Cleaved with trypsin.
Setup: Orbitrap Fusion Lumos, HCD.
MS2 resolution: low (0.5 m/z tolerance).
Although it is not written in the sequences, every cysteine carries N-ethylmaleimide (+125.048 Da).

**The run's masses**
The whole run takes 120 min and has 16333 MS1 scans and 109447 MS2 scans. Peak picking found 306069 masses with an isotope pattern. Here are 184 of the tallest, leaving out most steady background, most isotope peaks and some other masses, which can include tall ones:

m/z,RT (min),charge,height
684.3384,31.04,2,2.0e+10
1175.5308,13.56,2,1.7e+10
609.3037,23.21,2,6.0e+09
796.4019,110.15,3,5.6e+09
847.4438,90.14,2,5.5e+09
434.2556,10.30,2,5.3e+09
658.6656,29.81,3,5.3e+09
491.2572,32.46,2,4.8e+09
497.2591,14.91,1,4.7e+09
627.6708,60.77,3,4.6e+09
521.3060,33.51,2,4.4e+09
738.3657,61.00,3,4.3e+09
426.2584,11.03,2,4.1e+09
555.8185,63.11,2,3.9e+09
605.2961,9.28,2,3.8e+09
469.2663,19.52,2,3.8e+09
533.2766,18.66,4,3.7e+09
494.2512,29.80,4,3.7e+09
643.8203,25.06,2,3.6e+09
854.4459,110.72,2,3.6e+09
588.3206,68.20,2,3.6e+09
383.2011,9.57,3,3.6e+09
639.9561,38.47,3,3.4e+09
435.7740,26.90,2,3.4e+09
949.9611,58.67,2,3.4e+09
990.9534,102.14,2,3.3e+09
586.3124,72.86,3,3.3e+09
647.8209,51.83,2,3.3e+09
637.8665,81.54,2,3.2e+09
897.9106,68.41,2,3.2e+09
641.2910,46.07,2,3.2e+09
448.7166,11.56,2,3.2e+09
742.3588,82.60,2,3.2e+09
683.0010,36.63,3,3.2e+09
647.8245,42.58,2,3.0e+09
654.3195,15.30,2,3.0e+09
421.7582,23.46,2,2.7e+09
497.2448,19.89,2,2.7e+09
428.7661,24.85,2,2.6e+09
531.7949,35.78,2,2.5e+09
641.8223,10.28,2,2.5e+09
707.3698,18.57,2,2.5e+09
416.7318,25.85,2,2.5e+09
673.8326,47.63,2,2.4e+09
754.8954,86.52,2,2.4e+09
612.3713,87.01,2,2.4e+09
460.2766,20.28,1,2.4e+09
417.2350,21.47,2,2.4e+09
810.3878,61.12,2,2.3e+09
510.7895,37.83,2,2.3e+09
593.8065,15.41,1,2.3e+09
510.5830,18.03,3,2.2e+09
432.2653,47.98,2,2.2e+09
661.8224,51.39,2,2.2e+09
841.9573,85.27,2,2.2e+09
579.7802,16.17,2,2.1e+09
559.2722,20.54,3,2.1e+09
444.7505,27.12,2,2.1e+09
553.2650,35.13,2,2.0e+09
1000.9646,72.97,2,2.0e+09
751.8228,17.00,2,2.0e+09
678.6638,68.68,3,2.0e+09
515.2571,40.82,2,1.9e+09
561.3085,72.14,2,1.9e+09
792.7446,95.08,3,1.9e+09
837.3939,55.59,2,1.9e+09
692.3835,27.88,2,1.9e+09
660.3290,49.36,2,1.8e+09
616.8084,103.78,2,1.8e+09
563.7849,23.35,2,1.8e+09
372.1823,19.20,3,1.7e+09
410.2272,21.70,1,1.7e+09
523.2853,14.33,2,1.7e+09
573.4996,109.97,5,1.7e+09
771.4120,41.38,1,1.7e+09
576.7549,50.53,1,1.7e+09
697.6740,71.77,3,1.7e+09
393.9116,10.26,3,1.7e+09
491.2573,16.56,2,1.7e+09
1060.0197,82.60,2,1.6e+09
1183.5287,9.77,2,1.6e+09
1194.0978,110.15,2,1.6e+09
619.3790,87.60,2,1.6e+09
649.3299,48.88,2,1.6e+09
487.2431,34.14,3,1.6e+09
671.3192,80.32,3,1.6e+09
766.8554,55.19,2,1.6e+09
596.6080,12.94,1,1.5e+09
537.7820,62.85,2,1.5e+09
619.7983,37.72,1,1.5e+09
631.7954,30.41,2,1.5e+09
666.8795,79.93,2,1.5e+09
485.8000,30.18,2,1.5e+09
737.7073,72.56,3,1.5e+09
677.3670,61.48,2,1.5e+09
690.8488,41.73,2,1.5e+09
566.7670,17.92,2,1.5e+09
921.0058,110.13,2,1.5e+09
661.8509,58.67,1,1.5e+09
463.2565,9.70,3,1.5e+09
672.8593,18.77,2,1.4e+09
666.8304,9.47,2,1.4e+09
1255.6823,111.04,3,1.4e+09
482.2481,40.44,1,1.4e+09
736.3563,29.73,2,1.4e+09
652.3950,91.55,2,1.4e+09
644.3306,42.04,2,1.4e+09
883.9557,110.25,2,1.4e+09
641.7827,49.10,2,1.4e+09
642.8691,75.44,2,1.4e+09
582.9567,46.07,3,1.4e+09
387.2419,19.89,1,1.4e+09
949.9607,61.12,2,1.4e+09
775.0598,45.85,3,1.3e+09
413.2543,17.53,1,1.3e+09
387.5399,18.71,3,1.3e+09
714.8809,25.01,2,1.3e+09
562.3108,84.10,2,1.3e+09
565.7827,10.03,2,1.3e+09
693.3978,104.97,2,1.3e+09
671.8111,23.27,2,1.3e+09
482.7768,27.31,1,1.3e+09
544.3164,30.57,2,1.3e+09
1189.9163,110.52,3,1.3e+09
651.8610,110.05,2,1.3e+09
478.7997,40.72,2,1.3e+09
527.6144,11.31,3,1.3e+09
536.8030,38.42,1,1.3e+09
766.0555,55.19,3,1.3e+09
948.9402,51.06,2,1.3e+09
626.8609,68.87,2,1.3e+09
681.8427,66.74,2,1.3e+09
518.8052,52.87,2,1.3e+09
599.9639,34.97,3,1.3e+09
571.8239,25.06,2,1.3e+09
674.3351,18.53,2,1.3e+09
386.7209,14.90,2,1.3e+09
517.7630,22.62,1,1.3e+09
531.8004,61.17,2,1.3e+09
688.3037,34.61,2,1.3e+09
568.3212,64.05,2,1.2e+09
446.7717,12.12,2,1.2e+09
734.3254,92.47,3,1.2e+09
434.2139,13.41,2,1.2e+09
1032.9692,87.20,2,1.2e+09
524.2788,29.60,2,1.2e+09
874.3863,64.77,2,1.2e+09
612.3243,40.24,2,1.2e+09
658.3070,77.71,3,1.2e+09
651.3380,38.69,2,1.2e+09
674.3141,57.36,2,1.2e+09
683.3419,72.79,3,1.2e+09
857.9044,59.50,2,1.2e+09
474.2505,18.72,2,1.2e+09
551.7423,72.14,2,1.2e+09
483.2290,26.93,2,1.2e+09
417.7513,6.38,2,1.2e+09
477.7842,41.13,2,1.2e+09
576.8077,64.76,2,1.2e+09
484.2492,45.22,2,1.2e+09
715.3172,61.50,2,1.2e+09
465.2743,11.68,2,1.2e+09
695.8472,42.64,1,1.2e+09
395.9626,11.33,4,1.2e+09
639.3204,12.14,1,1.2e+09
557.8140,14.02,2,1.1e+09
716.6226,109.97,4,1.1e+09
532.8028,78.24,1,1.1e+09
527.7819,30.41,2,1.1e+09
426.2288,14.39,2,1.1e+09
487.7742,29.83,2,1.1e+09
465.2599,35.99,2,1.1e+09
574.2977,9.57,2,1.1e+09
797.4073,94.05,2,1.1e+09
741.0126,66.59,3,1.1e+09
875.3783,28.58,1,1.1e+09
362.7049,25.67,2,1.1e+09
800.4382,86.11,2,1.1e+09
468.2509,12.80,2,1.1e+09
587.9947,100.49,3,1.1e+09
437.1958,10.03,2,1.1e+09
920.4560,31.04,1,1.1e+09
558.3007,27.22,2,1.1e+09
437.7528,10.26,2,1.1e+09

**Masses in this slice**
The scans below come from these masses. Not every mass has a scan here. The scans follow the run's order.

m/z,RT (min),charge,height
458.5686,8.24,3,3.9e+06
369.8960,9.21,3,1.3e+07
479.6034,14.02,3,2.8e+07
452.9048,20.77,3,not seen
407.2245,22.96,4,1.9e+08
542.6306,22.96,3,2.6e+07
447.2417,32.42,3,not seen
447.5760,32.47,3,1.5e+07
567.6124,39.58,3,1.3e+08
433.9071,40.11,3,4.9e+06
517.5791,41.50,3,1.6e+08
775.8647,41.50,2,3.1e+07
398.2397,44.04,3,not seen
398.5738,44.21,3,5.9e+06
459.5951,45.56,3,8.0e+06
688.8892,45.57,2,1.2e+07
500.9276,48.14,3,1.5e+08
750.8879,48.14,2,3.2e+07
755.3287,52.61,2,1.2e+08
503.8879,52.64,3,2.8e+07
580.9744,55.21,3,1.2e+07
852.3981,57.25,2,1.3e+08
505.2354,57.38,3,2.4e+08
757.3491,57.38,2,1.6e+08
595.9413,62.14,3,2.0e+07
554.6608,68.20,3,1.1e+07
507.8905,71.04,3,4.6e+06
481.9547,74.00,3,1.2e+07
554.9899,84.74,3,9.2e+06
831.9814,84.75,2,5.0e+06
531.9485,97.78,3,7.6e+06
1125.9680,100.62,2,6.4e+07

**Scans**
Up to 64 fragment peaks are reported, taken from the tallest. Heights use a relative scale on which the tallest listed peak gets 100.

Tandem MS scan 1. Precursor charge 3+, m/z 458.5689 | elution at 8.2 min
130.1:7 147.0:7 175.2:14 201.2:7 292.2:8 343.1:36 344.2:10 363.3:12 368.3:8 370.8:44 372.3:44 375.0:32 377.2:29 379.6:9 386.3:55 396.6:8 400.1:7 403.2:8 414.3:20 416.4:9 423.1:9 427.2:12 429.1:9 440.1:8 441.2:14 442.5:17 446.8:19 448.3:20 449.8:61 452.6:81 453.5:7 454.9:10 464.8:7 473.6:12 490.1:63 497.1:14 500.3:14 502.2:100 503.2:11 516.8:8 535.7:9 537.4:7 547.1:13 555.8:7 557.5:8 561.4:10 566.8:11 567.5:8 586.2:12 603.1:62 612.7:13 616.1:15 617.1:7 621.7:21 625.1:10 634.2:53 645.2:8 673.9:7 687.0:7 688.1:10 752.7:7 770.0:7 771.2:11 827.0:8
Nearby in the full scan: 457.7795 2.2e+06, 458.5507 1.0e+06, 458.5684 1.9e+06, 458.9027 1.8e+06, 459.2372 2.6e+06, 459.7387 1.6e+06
Assigned peaks: 175.2 -> y1, 292.2 -> a2, 370.8 -> y6 2+, 375.0 -> y3, 377.2 -> b7-H2O 2+, 386.3 -> b7 2+, 414.3 -> y7 2+, 442.5 -> b8 2+, 448.3 -> b4, 452.6 -> prec-H2O 3+, 490.1 -> y4, 500.3 -> b9 2+, 535.7 -> b10 2+, 547.1 -> b5, 586.2 -> y5-NH3, 603.1 -> y5, 634.2 -> b6, 771.2 -> b7
First choice: RYAGVSHIDAER [confident]

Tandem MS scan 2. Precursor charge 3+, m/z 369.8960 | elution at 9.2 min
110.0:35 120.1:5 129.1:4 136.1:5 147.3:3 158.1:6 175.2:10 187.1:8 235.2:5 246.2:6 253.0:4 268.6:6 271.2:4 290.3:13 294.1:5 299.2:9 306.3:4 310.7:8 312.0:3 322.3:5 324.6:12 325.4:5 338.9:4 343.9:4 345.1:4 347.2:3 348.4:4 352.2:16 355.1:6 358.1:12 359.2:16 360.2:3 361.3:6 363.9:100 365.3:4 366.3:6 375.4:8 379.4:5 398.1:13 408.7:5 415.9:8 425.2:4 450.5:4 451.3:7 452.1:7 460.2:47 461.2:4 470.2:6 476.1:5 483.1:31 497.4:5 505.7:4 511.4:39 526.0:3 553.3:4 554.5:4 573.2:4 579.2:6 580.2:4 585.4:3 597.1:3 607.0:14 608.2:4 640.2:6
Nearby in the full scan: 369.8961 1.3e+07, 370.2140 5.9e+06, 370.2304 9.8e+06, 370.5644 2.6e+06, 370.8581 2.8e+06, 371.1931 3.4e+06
Assigned peaks: 110.0 -> Imm-H, 129.1 -> a1, 175.2 -> y1, 246.2 -> y2, 290.3 -> y5-H2O 2+, 299.2 -> y5 2+ or a3, 324.6 -> b6 2+, 359.2 -> y3, 360.2 -> y3 13C, 363.9 -> prec-H2O 3+, 375.4 -> b7 2+, 398.1 -> b4, 460.2 -> y4, 461.2 -> y4 13C, 511.4 -> b5
First choice: RIGALHTIAR [confident]

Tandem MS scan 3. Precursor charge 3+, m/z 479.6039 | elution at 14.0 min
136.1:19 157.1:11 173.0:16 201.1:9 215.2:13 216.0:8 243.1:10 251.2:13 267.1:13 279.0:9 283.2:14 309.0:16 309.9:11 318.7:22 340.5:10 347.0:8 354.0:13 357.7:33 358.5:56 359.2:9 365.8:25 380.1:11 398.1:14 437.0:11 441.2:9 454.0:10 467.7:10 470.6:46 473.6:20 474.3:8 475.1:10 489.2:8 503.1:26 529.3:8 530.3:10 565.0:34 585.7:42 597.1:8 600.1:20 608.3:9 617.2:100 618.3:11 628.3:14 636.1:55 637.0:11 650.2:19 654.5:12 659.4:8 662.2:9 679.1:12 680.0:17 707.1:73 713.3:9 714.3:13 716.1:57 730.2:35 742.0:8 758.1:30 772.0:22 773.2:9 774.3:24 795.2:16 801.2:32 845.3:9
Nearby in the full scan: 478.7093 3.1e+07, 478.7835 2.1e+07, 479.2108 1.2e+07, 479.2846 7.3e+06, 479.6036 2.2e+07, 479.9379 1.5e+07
Assigned peaks: 283.2 -> b5 2+, 309.0 -> y5 2+, 318.7 -> b6 2+, 354.0 -> b7 2+, 365.8 -> y6 2+, 398.1 -> y3-H2O, 437.0 -> b4, 467.7 -> b9 2+, 473.6 -> prec-H2O 3+, 503.1 -> y4, 529.3 -> y10 2+, 565.0 -> b5, 585.7 -> y11 2+, 617.2 -> y5, 618.3 -> y5 13C, 636.1 -> b6, 637.0 -> b6 13C, 650.2 -> y12 2+, 707.1 -> b7, 730.2 -> y6, 801.2 -> y7
First choice: HEIGQAAINSLRK [confident]

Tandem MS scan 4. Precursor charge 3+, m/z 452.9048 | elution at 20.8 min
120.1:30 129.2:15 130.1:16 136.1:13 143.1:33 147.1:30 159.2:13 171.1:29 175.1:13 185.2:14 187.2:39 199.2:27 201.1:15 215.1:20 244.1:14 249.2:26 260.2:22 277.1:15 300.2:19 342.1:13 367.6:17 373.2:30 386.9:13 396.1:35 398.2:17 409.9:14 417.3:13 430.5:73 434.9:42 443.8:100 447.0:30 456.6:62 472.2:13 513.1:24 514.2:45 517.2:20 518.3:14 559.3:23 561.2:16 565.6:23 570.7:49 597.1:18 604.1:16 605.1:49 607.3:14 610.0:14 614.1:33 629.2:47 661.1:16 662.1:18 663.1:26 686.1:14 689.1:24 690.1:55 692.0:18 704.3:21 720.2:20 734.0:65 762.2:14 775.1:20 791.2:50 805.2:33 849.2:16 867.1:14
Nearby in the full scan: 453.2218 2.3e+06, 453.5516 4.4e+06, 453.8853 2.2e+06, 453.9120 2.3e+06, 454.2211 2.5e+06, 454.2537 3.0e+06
Assigned peaks: 129.2 -> y1-H2O, 130.1 -> y1-NH3, 147.1 -> y1, 187.2 -> y3 2+, 199.2 -> b2-H2O, 260.2 -> y2, 373.2 -> y3, 447.0 -> prec-H2O 3+, 456.6 -> y8 2+, 472.2 -> y4, 559.3 -> y5, 570.7 -> y10 2+, 614.1 -> y11 2+
First choice: ESDIHSESVIIK [confident]

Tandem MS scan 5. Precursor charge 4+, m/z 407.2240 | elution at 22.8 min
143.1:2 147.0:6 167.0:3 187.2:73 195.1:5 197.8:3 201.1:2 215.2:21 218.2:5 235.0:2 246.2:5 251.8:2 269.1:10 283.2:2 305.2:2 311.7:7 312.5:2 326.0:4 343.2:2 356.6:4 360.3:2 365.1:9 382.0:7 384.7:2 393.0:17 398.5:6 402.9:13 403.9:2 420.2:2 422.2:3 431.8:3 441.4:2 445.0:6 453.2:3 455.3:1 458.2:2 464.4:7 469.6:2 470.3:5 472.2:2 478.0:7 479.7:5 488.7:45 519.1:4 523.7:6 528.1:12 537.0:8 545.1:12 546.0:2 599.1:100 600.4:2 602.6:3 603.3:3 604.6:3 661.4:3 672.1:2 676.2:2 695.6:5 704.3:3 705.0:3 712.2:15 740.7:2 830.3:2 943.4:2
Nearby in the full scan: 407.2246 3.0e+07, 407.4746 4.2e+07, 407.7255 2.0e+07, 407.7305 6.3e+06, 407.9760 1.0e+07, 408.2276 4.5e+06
Assigned peaks: 147.0 -> y1, 167.0 -> a2, 195.1 -> b2, 218.2 -> y2, 269.1 -> b5 2+, 402.9 -> prec-H2O 4+, 422.2 -> b4, 488.7 -> y8 2+, 545.1 -> y9 2+, 661.4 -> b11 2+, 705.0 -> b12 2+
First choice: GHKVDISWRELSAK [confident]

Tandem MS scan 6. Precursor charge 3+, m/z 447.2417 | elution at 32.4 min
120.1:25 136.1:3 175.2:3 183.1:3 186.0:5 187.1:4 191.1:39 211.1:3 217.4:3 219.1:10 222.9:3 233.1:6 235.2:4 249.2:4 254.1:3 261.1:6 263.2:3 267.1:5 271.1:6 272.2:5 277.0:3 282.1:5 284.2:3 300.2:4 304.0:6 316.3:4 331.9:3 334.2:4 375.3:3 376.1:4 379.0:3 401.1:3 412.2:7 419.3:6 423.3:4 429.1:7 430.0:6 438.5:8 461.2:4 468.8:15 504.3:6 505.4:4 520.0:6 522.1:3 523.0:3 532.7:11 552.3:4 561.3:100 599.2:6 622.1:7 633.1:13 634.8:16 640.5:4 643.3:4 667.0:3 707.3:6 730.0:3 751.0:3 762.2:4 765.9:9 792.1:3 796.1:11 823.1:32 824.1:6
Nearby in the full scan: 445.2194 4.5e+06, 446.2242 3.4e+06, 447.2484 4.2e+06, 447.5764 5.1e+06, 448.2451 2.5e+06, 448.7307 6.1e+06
Assigned peaks: 120.1 -> Imm-F, 191.1 -> a2, 219.1 -> b2, 468.8 -> y9 2+, 532.7 -> y11 2+, 561.3 -> y12 2+, 634.8 -> y13 2+, 765.9 -> y7, 823.1 -> y8, 824.1 -> y8 13C
First choice: AFGGALGGFTTGRK [confident]

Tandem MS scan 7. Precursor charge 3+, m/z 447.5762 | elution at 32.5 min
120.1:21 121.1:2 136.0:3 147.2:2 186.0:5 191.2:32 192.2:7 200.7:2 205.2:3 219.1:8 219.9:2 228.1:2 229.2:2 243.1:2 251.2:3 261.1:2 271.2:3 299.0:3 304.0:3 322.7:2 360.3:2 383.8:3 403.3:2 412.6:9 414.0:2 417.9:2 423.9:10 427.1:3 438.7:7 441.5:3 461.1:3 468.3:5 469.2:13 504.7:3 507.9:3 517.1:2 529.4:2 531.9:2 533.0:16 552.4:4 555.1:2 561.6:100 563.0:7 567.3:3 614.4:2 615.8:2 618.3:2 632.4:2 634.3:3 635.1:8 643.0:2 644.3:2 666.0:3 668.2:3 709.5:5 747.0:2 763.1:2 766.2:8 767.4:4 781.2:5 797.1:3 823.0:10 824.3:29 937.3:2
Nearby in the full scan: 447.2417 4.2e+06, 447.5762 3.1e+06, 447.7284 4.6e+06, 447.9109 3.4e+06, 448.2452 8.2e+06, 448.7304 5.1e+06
Assigned peaks: 120.1 -> Imm-F, 147.2 -> y1, 191.2 -> a2, 219.1 -> b2, 360.3 -> y3, 383.8 -> y7 2+, 412.6 -> y8 2+, 423.9 -> y13 3+, 461.1 -> y4, 469.2 -> y9 2+, 517.1 -> b6, 533.0 -> y11 2+, 561.6 -> y12 2+, 766.2 -> y7, 767.4 -> y7 13C
First choice: AFGGALGGFTTGRK isolated at M+1 [confident]

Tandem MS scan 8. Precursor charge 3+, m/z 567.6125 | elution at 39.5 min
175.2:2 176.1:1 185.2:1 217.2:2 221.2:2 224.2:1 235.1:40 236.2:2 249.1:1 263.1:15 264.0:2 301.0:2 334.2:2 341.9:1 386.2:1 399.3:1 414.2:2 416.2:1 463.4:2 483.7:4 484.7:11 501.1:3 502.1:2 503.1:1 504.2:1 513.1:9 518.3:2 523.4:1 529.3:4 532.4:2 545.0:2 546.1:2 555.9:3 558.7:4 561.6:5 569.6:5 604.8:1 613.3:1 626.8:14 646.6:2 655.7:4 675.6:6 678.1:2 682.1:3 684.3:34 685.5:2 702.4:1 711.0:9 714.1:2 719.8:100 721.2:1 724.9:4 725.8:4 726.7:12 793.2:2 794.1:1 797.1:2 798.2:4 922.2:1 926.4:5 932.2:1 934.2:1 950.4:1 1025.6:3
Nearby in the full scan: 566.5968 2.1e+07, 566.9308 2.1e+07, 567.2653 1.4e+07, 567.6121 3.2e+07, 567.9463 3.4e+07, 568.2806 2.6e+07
Assigned peaks: 235.1 -> a2, 263.1 -> b2, 501.1 -> b9-H2O 2+, 513.1 -> y8 2+ or b13-H2O 3+, 529.3 -> y13 3+, 626.8 -> y10 2+, 684.3 -> y11 2+, 711.0 -> y12-H2O 2+, 719.8 -> y12 2+, 926.4 -> y7, 1025.6 -> y8
First choice: DFADNLVEDHEIRK [confident]

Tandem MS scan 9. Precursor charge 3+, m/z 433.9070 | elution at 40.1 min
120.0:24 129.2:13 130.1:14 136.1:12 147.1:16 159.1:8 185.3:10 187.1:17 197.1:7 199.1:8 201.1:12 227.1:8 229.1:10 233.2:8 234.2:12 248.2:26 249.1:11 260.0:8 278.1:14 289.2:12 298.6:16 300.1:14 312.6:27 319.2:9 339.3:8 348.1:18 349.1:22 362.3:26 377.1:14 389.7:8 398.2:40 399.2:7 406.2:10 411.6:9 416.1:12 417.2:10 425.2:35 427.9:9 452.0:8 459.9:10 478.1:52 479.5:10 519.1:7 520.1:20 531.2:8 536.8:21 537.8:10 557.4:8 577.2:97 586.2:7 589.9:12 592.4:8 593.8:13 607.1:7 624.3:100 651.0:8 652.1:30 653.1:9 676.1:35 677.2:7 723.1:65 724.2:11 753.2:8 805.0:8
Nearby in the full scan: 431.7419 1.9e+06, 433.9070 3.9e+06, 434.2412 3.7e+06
Assigned peaks: 129.2 -> b2 or y1-H2O, 147.1 -> y1, 248.2 -> b5 2+, 260.0 -> y2-H2O, 278.1 -> y2, 289.2 -> y5 2+, 312.6 -> b6 2+, 349.1 -> y3, 362.3 -> b7 2+, 398.2 -> b4, 399.2 -> b4 13C, 427.9 -> prec-H2O 3+, 452.0 -> y8 2+, 577.2 -> y5, 586.2 -> y10 2+, 624.3 -> b6, 676.1 -> y6, 677.2 -> y6 13C, 723.1 -> b7, 724.2 -> b7 13C
First choice: GARLPEVIDAMK [confident]

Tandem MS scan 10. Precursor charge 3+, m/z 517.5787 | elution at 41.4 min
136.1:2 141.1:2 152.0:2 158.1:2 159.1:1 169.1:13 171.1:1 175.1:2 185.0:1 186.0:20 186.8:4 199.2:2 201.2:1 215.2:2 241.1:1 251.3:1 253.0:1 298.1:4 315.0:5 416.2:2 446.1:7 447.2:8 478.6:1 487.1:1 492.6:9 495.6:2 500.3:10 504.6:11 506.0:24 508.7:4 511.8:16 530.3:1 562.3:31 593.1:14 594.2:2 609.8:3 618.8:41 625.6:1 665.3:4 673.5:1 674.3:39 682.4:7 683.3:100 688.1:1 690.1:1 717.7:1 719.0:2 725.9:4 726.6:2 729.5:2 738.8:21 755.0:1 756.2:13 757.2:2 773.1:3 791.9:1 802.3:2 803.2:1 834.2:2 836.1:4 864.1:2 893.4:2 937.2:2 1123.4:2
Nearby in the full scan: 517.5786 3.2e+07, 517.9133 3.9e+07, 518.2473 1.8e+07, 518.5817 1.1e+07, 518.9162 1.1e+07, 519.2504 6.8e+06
Assigned peaks: 136.1 -> Imm-Y, 169.1 -> b2-NH3, 186.0 -> b2, 298.1 -> b3-NH3, 315.0 -> b3, 446.1 -> y4, 447.2 -> y7 2+, 492.6 -> y12-H2O 3+, 504.6 -> y8 2+, 511.8 -> prec-H2O 3+, 562.3 -> y9 2+, 593.1 -> y5, 594.2 -> y5 13C, 609.8 -> y10-H2O 2+, 618.8 -> y10 2+, 674.3 -> y11-H2O 2+, 683.3 -> y11 2+, 738.8 -> y12-NH3 2+ or y12-H2O 2+, 756.2 -> y6, 757.2 -> y6 13C, 1123.4 -> y9
First choice: GQELDDHYFGTIR [confident]

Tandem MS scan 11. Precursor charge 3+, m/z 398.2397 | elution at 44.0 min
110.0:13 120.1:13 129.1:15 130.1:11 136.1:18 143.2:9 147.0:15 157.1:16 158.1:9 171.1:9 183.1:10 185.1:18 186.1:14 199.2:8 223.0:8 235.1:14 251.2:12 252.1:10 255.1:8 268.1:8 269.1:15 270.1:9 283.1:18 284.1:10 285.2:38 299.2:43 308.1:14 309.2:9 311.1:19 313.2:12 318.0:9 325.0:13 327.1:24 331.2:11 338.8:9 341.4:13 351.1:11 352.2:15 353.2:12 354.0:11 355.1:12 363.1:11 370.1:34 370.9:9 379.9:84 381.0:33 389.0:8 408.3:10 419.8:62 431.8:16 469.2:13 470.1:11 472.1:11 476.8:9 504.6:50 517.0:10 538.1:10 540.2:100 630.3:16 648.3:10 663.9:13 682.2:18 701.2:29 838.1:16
Assigned peaks: 110.0 -> Imm-H, 147.0 -> y1, 185.1 -> b2, 331.2 -> y3, 338.8 -> b7 2+, 351.1 -> y7 2+, 355.1 -> b4, 419.8 -> y8 2+, 431.8 -> b9 2+, 469.2 -> y9 2+, 504.6 -> y10 2+, 517.0 -> y5, 540.2 -> y11 2+, 630.3 -> y6
First choice: LAAVHAIADLAK [confident]

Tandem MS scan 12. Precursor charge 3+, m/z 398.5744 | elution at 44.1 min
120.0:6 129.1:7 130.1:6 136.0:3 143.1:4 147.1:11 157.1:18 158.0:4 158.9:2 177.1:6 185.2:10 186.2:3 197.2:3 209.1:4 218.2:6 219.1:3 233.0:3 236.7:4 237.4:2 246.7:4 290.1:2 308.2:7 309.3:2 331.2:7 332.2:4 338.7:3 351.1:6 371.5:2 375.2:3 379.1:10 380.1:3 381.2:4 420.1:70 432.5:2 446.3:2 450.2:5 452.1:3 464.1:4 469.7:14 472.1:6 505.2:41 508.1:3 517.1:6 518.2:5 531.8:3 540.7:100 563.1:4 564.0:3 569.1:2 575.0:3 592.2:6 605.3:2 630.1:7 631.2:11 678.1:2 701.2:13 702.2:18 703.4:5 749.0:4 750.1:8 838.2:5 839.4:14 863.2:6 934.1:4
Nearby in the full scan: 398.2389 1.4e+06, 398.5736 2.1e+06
Assigned peaks: 147.1 -> y1, 157.1 -> a2, 185.2 -> b2, 218.2 -> y2, 331.2 -> y3, 420.1 -> y8 2+, 446.3 -> y4, 469.7 -> y9 2+, 505.2 -> y10 2+, 517.1 -> y5, 540.7 -> y11 2+, 701.2 -> y7
First choice: LAAVHAIADLAK isolated at M+1 [confident]

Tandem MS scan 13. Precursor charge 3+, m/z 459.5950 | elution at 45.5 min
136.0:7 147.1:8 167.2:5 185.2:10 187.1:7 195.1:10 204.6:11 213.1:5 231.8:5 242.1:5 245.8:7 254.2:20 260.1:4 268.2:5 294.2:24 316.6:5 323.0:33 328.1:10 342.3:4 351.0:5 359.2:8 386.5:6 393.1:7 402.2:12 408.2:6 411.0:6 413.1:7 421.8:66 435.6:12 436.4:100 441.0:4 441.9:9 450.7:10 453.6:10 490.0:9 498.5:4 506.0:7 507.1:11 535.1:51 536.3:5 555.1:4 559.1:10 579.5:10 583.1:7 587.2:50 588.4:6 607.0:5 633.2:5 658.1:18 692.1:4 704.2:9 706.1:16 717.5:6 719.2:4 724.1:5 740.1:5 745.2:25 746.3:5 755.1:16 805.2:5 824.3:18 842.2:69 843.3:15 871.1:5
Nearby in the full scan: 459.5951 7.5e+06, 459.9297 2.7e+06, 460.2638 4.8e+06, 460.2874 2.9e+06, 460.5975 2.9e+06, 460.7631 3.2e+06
Assigned peaks: 147.1 -> y1, 195.1 -> b2, 242.1 -> y2-H2O, 260.1 -> y2, 294.2 -> y5 2+, 316.6 -> b6 2+, 323.0 -> b3, 359.2 -> y3, 421.8 -> y8 2+, 453.6 -> prec-H2O 3+, 490.0 -> y4, 535.1 -> b5, 536.3 -> b5 13C, 559.1 -> b11 2+, 587.2 -> y5, 588.4 -> y5 13C, 658.1 -> y6, 719.2 -> b7, 745.2 -> y7, 746.3 -> y7 13C, 842.2 -> y8, 843.3 -> y8 13C
First choice: GHQIVPSAPMVIK [confident]

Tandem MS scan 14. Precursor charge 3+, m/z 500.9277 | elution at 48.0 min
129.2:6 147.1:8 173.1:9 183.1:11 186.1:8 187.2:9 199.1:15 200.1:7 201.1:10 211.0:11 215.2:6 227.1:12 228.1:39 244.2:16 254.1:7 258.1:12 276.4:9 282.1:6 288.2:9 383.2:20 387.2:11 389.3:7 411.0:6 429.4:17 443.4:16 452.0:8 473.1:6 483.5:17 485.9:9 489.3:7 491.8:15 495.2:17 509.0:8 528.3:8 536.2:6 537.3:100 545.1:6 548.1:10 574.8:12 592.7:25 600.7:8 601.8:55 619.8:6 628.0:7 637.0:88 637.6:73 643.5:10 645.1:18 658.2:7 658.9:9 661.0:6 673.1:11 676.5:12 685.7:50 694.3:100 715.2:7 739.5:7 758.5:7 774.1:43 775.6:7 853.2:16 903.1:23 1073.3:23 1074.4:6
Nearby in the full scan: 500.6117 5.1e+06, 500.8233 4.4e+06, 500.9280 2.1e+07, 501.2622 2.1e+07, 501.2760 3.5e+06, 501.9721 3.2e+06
Assigned peaks: 147.1 -> y1, 211.0 -> b2-NH3, 228.1 -> b2, 411.0 -> b4-NH3, 452.0 -> y7 2+, 483.5 -> b9 2+, 528.3 -> y9-H2O 2+, 536.2 -> y4, 537.3 -> y9 2+, 592.7 -> y10-H2O 2+, 601.8 -> y10 2+, 637.0 -> y11 2+, 673.1 -> y5, 694.3 -> y12 2+, 774.1 -> y6, 903.1 -> y7, 1073.3 -> y9, 1074.4 -> y9 13C
First choice: LNAEGLETHFIEK [confident]

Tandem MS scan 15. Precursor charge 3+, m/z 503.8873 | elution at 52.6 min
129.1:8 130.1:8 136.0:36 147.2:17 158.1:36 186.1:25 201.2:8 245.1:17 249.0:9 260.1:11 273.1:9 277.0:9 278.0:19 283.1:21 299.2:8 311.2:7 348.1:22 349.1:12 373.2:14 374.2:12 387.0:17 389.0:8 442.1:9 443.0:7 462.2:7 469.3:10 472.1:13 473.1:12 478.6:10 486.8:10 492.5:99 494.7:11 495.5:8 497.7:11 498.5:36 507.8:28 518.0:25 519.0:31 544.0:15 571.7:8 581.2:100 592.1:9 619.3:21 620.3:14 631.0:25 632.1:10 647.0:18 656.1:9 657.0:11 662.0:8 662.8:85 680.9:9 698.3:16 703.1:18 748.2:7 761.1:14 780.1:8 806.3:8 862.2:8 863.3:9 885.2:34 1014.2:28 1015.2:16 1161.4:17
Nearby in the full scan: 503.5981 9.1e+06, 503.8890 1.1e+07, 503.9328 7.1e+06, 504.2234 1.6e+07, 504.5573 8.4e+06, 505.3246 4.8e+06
Assigned peaks: 129.1 -> y1-H2O, 130.1 -> y1-NH3, 136.0 -> Imm-Y, 147.2 -> y1, 158.1 -> a2, 186.1 -> b2, 260.1 -> y2-H2O, 278.0 -> y2, 389.0 -> y3-H2O, 507.8 -> y7 2+, 544.0 -> y4, 581.2 -> y8 2+, 662.8 -> y9 2+, 698.3 -> y10 2+, 885.2 -> y6, 1014.2 -> y7, 1015.2 -> y7 13C, 1161.4 -> y8
First choice: NAYFECIHEMK [confident]

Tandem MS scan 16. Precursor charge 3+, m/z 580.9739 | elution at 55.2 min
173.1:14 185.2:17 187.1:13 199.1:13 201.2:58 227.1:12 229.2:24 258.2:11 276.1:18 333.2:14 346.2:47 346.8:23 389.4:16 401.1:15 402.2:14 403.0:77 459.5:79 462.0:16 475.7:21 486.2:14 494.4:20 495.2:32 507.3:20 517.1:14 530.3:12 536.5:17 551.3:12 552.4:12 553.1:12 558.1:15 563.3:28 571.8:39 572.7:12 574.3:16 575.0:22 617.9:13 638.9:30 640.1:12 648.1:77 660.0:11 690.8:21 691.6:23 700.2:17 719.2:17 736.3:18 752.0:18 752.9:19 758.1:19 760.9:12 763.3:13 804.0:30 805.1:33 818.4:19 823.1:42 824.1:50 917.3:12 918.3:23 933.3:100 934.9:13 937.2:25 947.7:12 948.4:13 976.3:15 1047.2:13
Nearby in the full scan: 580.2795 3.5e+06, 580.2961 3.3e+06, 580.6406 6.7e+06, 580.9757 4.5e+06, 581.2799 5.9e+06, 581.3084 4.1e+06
Assigned peaks: 346.2 -> b6 2+, 403.0 -> b7 2+ or y7-H2O 2+, 459.5 -> b8 2+ or y8-H2O 2+, 495.2 -> b9 2+, 551.3 -> b10 2+, 558.1 -> b5-H2O, 617.9 -> y11 2+, 638.9 -> y5, 640.1 -> y5 13C, 752.0 -> y6, 804.0 -> b7, 823.1 -> y7, 917.3 -> b8
First choice: HRPNADILAITFDEK isolated at M+1 [confident]

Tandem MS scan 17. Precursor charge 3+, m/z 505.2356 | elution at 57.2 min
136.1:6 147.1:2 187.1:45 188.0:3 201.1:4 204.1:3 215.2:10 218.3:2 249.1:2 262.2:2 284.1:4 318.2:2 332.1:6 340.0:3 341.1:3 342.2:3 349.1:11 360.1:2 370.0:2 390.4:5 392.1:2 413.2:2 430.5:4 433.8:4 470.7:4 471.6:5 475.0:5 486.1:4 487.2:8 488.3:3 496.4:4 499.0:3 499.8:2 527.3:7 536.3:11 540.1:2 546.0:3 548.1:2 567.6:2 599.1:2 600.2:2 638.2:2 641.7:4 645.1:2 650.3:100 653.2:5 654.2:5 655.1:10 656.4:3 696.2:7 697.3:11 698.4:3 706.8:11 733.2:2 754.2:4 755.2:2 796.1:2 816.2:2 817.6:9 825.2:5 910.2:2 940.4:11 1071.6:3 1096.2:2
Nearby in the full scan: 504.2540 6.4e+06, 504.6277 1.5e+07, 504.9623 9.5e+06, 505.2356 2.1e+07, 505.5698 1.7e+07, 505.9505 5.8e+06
Assigned peaks: 147.1 -> y1, 187.1 -> a2, 204.1 -> y2, 215.2 -> b2, 413.2 -> y7 2+, 470.7 -> y8 2+, 536.3 -> y9 2+, 638.2 -> y5-NH3, 650.3 -> y10 2+, 655.1 -> y5, 706.8 -> y11 2+, 754.2 -> y6, 755.2 -> y6 13C, 940.4 -> y8, 1071.6 -> y9
First choice: TLCMDAVQHWGK [confident]

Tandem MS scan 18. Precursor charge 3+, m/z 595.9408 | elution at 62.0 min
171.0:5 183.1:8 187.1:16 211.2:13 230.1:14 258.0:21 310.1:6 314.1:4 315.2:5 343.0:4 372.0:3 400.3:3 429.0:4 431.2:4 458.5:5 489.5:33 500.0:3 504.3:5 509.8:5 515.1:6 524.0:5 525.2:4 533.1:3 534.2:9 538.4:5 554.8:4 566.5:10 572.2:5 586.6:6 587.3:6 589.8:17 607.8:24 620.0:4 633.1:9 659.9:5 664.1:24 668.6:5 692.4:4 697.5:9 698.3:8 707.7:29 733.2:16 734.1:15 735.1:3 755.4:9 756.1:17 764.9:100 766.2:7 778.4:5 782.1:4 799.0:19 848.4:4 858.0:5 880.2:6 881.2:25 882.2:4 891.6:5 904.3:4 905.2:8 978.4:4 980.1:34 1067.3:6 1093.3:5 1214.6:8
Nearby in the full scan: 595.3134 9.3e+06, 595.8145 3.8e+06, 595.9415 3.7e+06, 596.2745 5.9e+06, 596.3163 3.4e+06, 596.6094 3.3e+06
Assigned peaks: 230.1 -> a2 or b4 2+, 258.0 -> b2, 372.0 -> b3, 400.3 -> y3, 515.1 -> y4, 534.2 -> y8 2+, 572.2 -> b5, 589.8 -> prec-H2O 3+, 607.8 -> y9 2+, 664.1 -> y10 2+, 707.7 -> y11 2+, 756.1 -> y12-H2O 2+ or y12-NH3 2+, 764.9 -> y12 2+, 766.2 -> y6, 858.0 -> y13 2+, 881.2 -> y7, 882.2 -> y7 13C, 1067.3 -> y8, 1214.6 -> y9
First choice: AWNSLFWDNHDQPR [confident]

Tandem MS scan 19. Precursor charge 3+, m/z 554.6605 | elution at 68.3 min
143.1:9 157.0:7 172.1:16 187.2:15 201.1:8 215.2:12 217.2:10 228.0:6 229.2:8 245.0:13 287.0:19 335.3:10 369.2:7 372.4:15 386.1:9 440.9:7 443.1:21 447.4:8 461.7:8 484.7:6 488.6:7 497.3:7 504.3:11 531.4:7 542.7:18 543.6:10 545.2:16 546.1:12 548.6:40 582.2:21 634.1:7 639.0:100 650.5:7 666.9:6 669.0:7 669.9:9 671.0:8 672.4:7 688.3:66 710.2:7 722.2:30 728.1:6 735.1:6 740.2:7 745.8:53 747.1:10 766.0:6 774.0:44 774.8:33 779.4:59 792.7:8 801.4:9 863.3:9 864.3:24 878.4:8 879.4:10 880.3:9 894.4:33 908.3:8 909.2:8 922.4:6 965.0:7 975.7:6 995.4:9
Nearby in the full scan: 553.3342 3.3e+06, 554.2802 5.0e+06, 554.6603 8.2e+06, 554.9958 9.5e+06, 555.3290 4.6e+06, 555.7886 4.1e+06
Assigned peaks: 172.1 -> b2, 201.1 -> y2-NH3, 287.0 -> b3, 335.3 -> y7 2+, 369.2 -> b4-NH3, 372.4 -> y4, 386.1 -> b4, 443.1 -> y5, 461.7 -> b9 2+, 497.3 -> b10 2+, 504.3 -> y11 2+, 548.6 -> prec-H2O 3+, 582.2 -> y12 2+, 639.0 -> y13 2+, 688.3 -> y14 2+, 745.8 -> y15 2+, 774.8 -> y16 2+, 922.4 -> b9
First choice: NGDVIRPGLALIAPGAK [confident]

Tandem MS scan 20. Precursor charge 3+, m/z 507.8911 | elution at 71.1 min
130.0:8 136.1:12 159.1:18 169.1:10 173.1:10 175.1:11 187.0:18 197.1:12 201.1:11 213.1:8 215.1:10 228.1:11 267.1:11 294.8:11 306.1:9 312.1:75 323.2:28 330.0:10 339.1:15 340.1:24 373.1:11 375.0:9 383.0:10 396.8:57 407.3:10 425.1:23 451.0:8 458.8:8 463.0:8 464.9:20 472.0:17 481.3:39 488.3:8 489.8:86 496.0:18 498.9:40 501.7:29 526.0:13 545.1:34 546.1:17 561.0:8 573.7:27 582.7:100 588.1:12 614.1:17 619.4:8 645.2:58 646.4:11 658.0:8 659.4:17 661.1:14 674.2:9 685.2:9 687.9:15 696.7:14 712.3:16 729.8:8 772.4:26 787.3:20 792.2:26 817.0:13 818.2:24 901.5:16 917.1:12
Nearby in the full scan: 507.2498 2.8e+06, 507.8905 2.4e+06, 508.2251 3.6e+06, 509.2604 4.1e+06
Assigned peaks: 136.1 -> Imm-Y, 159.1 -> Imm-W, 175.1 -> y1, 213.1 -> y3 2+, 312.1 -> y2, 323.2 -> y5 2+, 330.0 -> a2, 396.8 -> y6 2+, 425.1 -> y3, 489.8 -> y7 2+, 526.0 -> b4-H2O, 545.1 -> y8-H2O 2+, 582.7 -> y9 2+, 588.1 -> y4, 645.2 -> y5, 646.4 -> y5 13C, 674.2 -> b10 2+, 696.7 -> y10 2+, 792.2 -> y6
First choice: ECGEWFGYLHR [confident]

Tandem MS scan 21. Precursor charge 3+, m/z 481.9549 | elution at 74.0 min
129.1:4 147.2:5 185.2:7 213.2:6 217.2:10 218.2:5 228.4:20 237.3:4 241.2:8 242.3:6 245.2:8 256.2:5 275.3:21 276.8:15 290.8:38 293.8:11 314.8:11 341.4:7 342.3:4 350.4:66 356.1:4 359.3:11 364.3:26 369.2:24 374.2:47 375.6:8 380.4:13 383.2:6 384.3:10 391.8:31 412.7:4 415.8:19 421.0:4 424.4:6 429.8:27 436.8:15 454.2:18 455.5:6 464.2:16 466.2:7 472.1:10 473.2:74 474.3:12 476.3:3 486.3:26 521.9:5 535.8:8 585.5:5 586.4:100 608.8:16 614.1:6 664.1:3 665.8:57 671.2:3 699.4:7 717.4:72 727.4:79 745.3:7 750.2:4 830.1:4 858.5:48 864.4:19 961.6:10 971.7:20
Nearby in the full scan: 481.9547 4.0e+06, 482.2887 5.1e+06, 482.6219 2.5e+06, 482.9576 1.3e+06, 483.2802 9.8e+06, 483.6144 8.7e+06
Assigned peaks: 147.2 -> y1, 228.4 -> b2 or y5-H2O 2+, 237.3 -> y5 2+, 275.3 -> y3, 290.8 -> b5 2+, 293.8 -> y6 2+, 359.3 -> y7 2+, 364.3 -> b6 2+, 374.2 -> y4, 384.3 -> b3, 429.8 -> b7 2+, 466.2 -> b4-NH3, 473.2 -> y5, 474.3 -> y5 13C, 486.3 -> b8 2+, 535.8 -> b9 2+, 585.5 -> b10 2+, 586.4 -> y6, 608.8 -> y11 2+, 614.1 -> b11 2+, 665.8 -> y12 2+, 717.4 -> y7, 727.4 -> b6, 858.5 -> b7, 864.4 -> y8, 961.6 -> y9, 971.7 -> b8
First choice: LNRVPFMLVVGAK [confident]

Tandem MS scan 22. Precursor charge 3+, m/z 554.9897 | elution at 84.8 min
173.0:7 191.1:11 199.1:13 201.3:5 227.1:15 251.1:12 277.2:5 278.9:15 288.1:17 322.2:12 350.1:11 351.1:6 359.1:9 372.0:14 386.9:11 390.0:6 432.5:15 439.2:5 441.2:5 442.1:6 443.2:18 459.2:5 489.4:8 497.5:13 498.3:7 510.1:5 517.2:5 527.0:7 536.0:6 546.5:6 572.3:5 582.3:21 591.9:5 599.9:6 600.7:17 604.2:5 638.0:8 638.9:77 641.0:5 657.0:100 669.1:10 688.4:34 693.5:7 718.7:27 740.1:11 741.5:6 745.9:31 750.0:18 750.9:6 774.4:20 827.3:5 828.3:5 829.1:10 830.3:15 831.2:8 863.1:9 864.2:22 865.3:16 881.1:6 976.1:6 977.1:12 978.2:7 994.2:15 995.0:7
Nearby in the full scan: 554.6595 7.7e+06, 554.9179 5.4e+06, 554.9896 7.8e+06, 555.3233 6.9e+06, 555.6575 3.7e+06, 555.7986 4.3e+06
Relative to scan 19, the neutral mass is about 0.99 Da heavier. Recurring here: scan 19's y4, y5, y12 2+, y13 2+, y14 2+, y15 2+ and y16 2+.
Assigned peaks: 173.0 -> b2, 288.1 -> b3, 359.1 -> a4, 372.0 -> y4, 386.9 -> b4, 443.2 -> y5, 497.5 -> b10 2+ or y15 3+, 582.3 -> y12 2+, 638.9 -> y13 2+, 669.1 -> y7, 688.4 -> y14 2+, 745.9 -> y15 2+, 750.0 -> b16-H2O 2+, 774.4 -> y16 2+, 994.2 -> b10
First choice: N(deam)GDVIRPGLALIAPGAK [confident]

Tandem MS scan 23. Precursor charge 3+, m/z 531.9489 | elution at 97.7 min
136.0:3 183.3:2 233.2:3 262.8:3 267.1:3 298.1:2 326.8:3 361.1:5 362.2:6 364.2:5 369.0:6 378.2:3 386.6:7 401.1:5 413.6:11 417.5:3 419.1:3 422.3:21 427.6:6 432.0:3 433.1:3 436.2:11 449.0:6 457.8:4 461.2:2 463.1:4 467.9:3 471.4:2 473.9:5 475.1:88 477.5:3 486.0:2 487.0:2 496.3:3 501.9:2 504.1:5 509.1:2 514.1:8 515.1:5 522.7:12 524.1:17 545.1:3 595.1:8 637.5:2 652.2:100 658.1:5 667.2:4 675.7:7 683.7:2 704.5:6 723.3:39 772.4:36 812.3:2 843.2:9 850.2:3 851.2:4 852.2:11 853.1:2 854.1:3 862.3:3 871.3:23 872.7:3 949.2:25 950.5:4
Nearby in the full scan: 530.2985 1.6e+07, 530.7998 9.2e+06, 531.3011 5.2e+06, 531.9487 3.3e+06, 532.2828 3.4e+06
Assigned peaks: 136.0 -> Imm-Y, 267.1 -> a2, 361.1 -> y2, 362.2 -> y6 2+, 386.6 -> b6 2+, 432.0 -> b3, 436.2 -> b7 2+, 524.1 -> y3, 545.1 -> b4, 595.1 -> y4, 652.2 -> y5, 658.1 -> b5, 723.3 -> y6, 772.4 -> b6, 871.3 -> b7
First choice: FFHLLNVAGAYWR [confident]

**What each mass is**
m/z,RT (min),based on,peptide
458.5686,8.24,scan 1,RYAGVSHIDAER
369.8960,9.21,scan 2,RIGALHTIAR
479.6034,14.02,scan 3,HEIGQAAINSLRK
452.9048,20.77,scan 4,ESDIHSESVIIK
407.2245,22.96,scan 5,GHKVDISWRELSAK
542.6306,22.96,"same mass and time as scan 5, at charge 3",GHKVDISWRELSAK
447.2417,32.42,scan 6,AFGGALGGFTTGRK
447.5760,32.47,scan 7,AFGGALGGFTTGRK isolated at M+1
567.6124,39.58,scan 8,DFADNLVEDHEIRK
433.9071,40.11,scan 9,GARLPEVIDAMK
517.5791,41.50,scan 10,GQELDDHYFGTIR
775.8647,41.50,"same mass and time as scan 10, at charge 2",GQELDDHYFGTIR
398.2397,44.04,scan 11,LAAVHAIADLAK
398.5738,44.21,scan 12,LAAVHAIADLAK isolated at M+1
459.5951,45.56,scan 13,GHQIVPSAPMVIK
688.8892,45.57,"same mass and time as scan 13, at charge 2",GHQIVPSAPMVIK
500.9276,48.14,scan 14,LNAEGLETHFIEK
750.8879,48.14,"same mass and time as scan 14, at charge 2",LNAEGLETHFIEK
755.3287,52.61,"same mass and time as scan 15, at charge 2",NAYFECIHEMK
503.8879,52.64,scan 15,NAYFECIHEMK
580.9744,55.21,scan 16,HRPNADILAITFDEK isolated at M+1
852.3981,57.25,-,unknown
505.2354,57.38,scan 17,TLCMDAVQHWGK
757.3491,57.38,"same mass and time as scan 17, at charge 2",TLCMDAVQHWGK
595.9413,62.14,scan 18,AWNSLFWDNHDQPR
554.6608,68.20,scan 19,NGDVIRPGLALIAPGAK
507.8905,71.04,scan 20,ECGEWFGYLHR
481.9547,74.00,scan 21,LNRVPFMLVVGAK
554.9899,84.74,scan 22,N(deam)GDVIRPGLALIAPGAK
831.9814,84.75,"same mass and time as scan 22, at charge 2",N(deam)GDVIRPGLALIAPGAK
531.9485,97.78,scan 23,FFHLLNVAGAYWR
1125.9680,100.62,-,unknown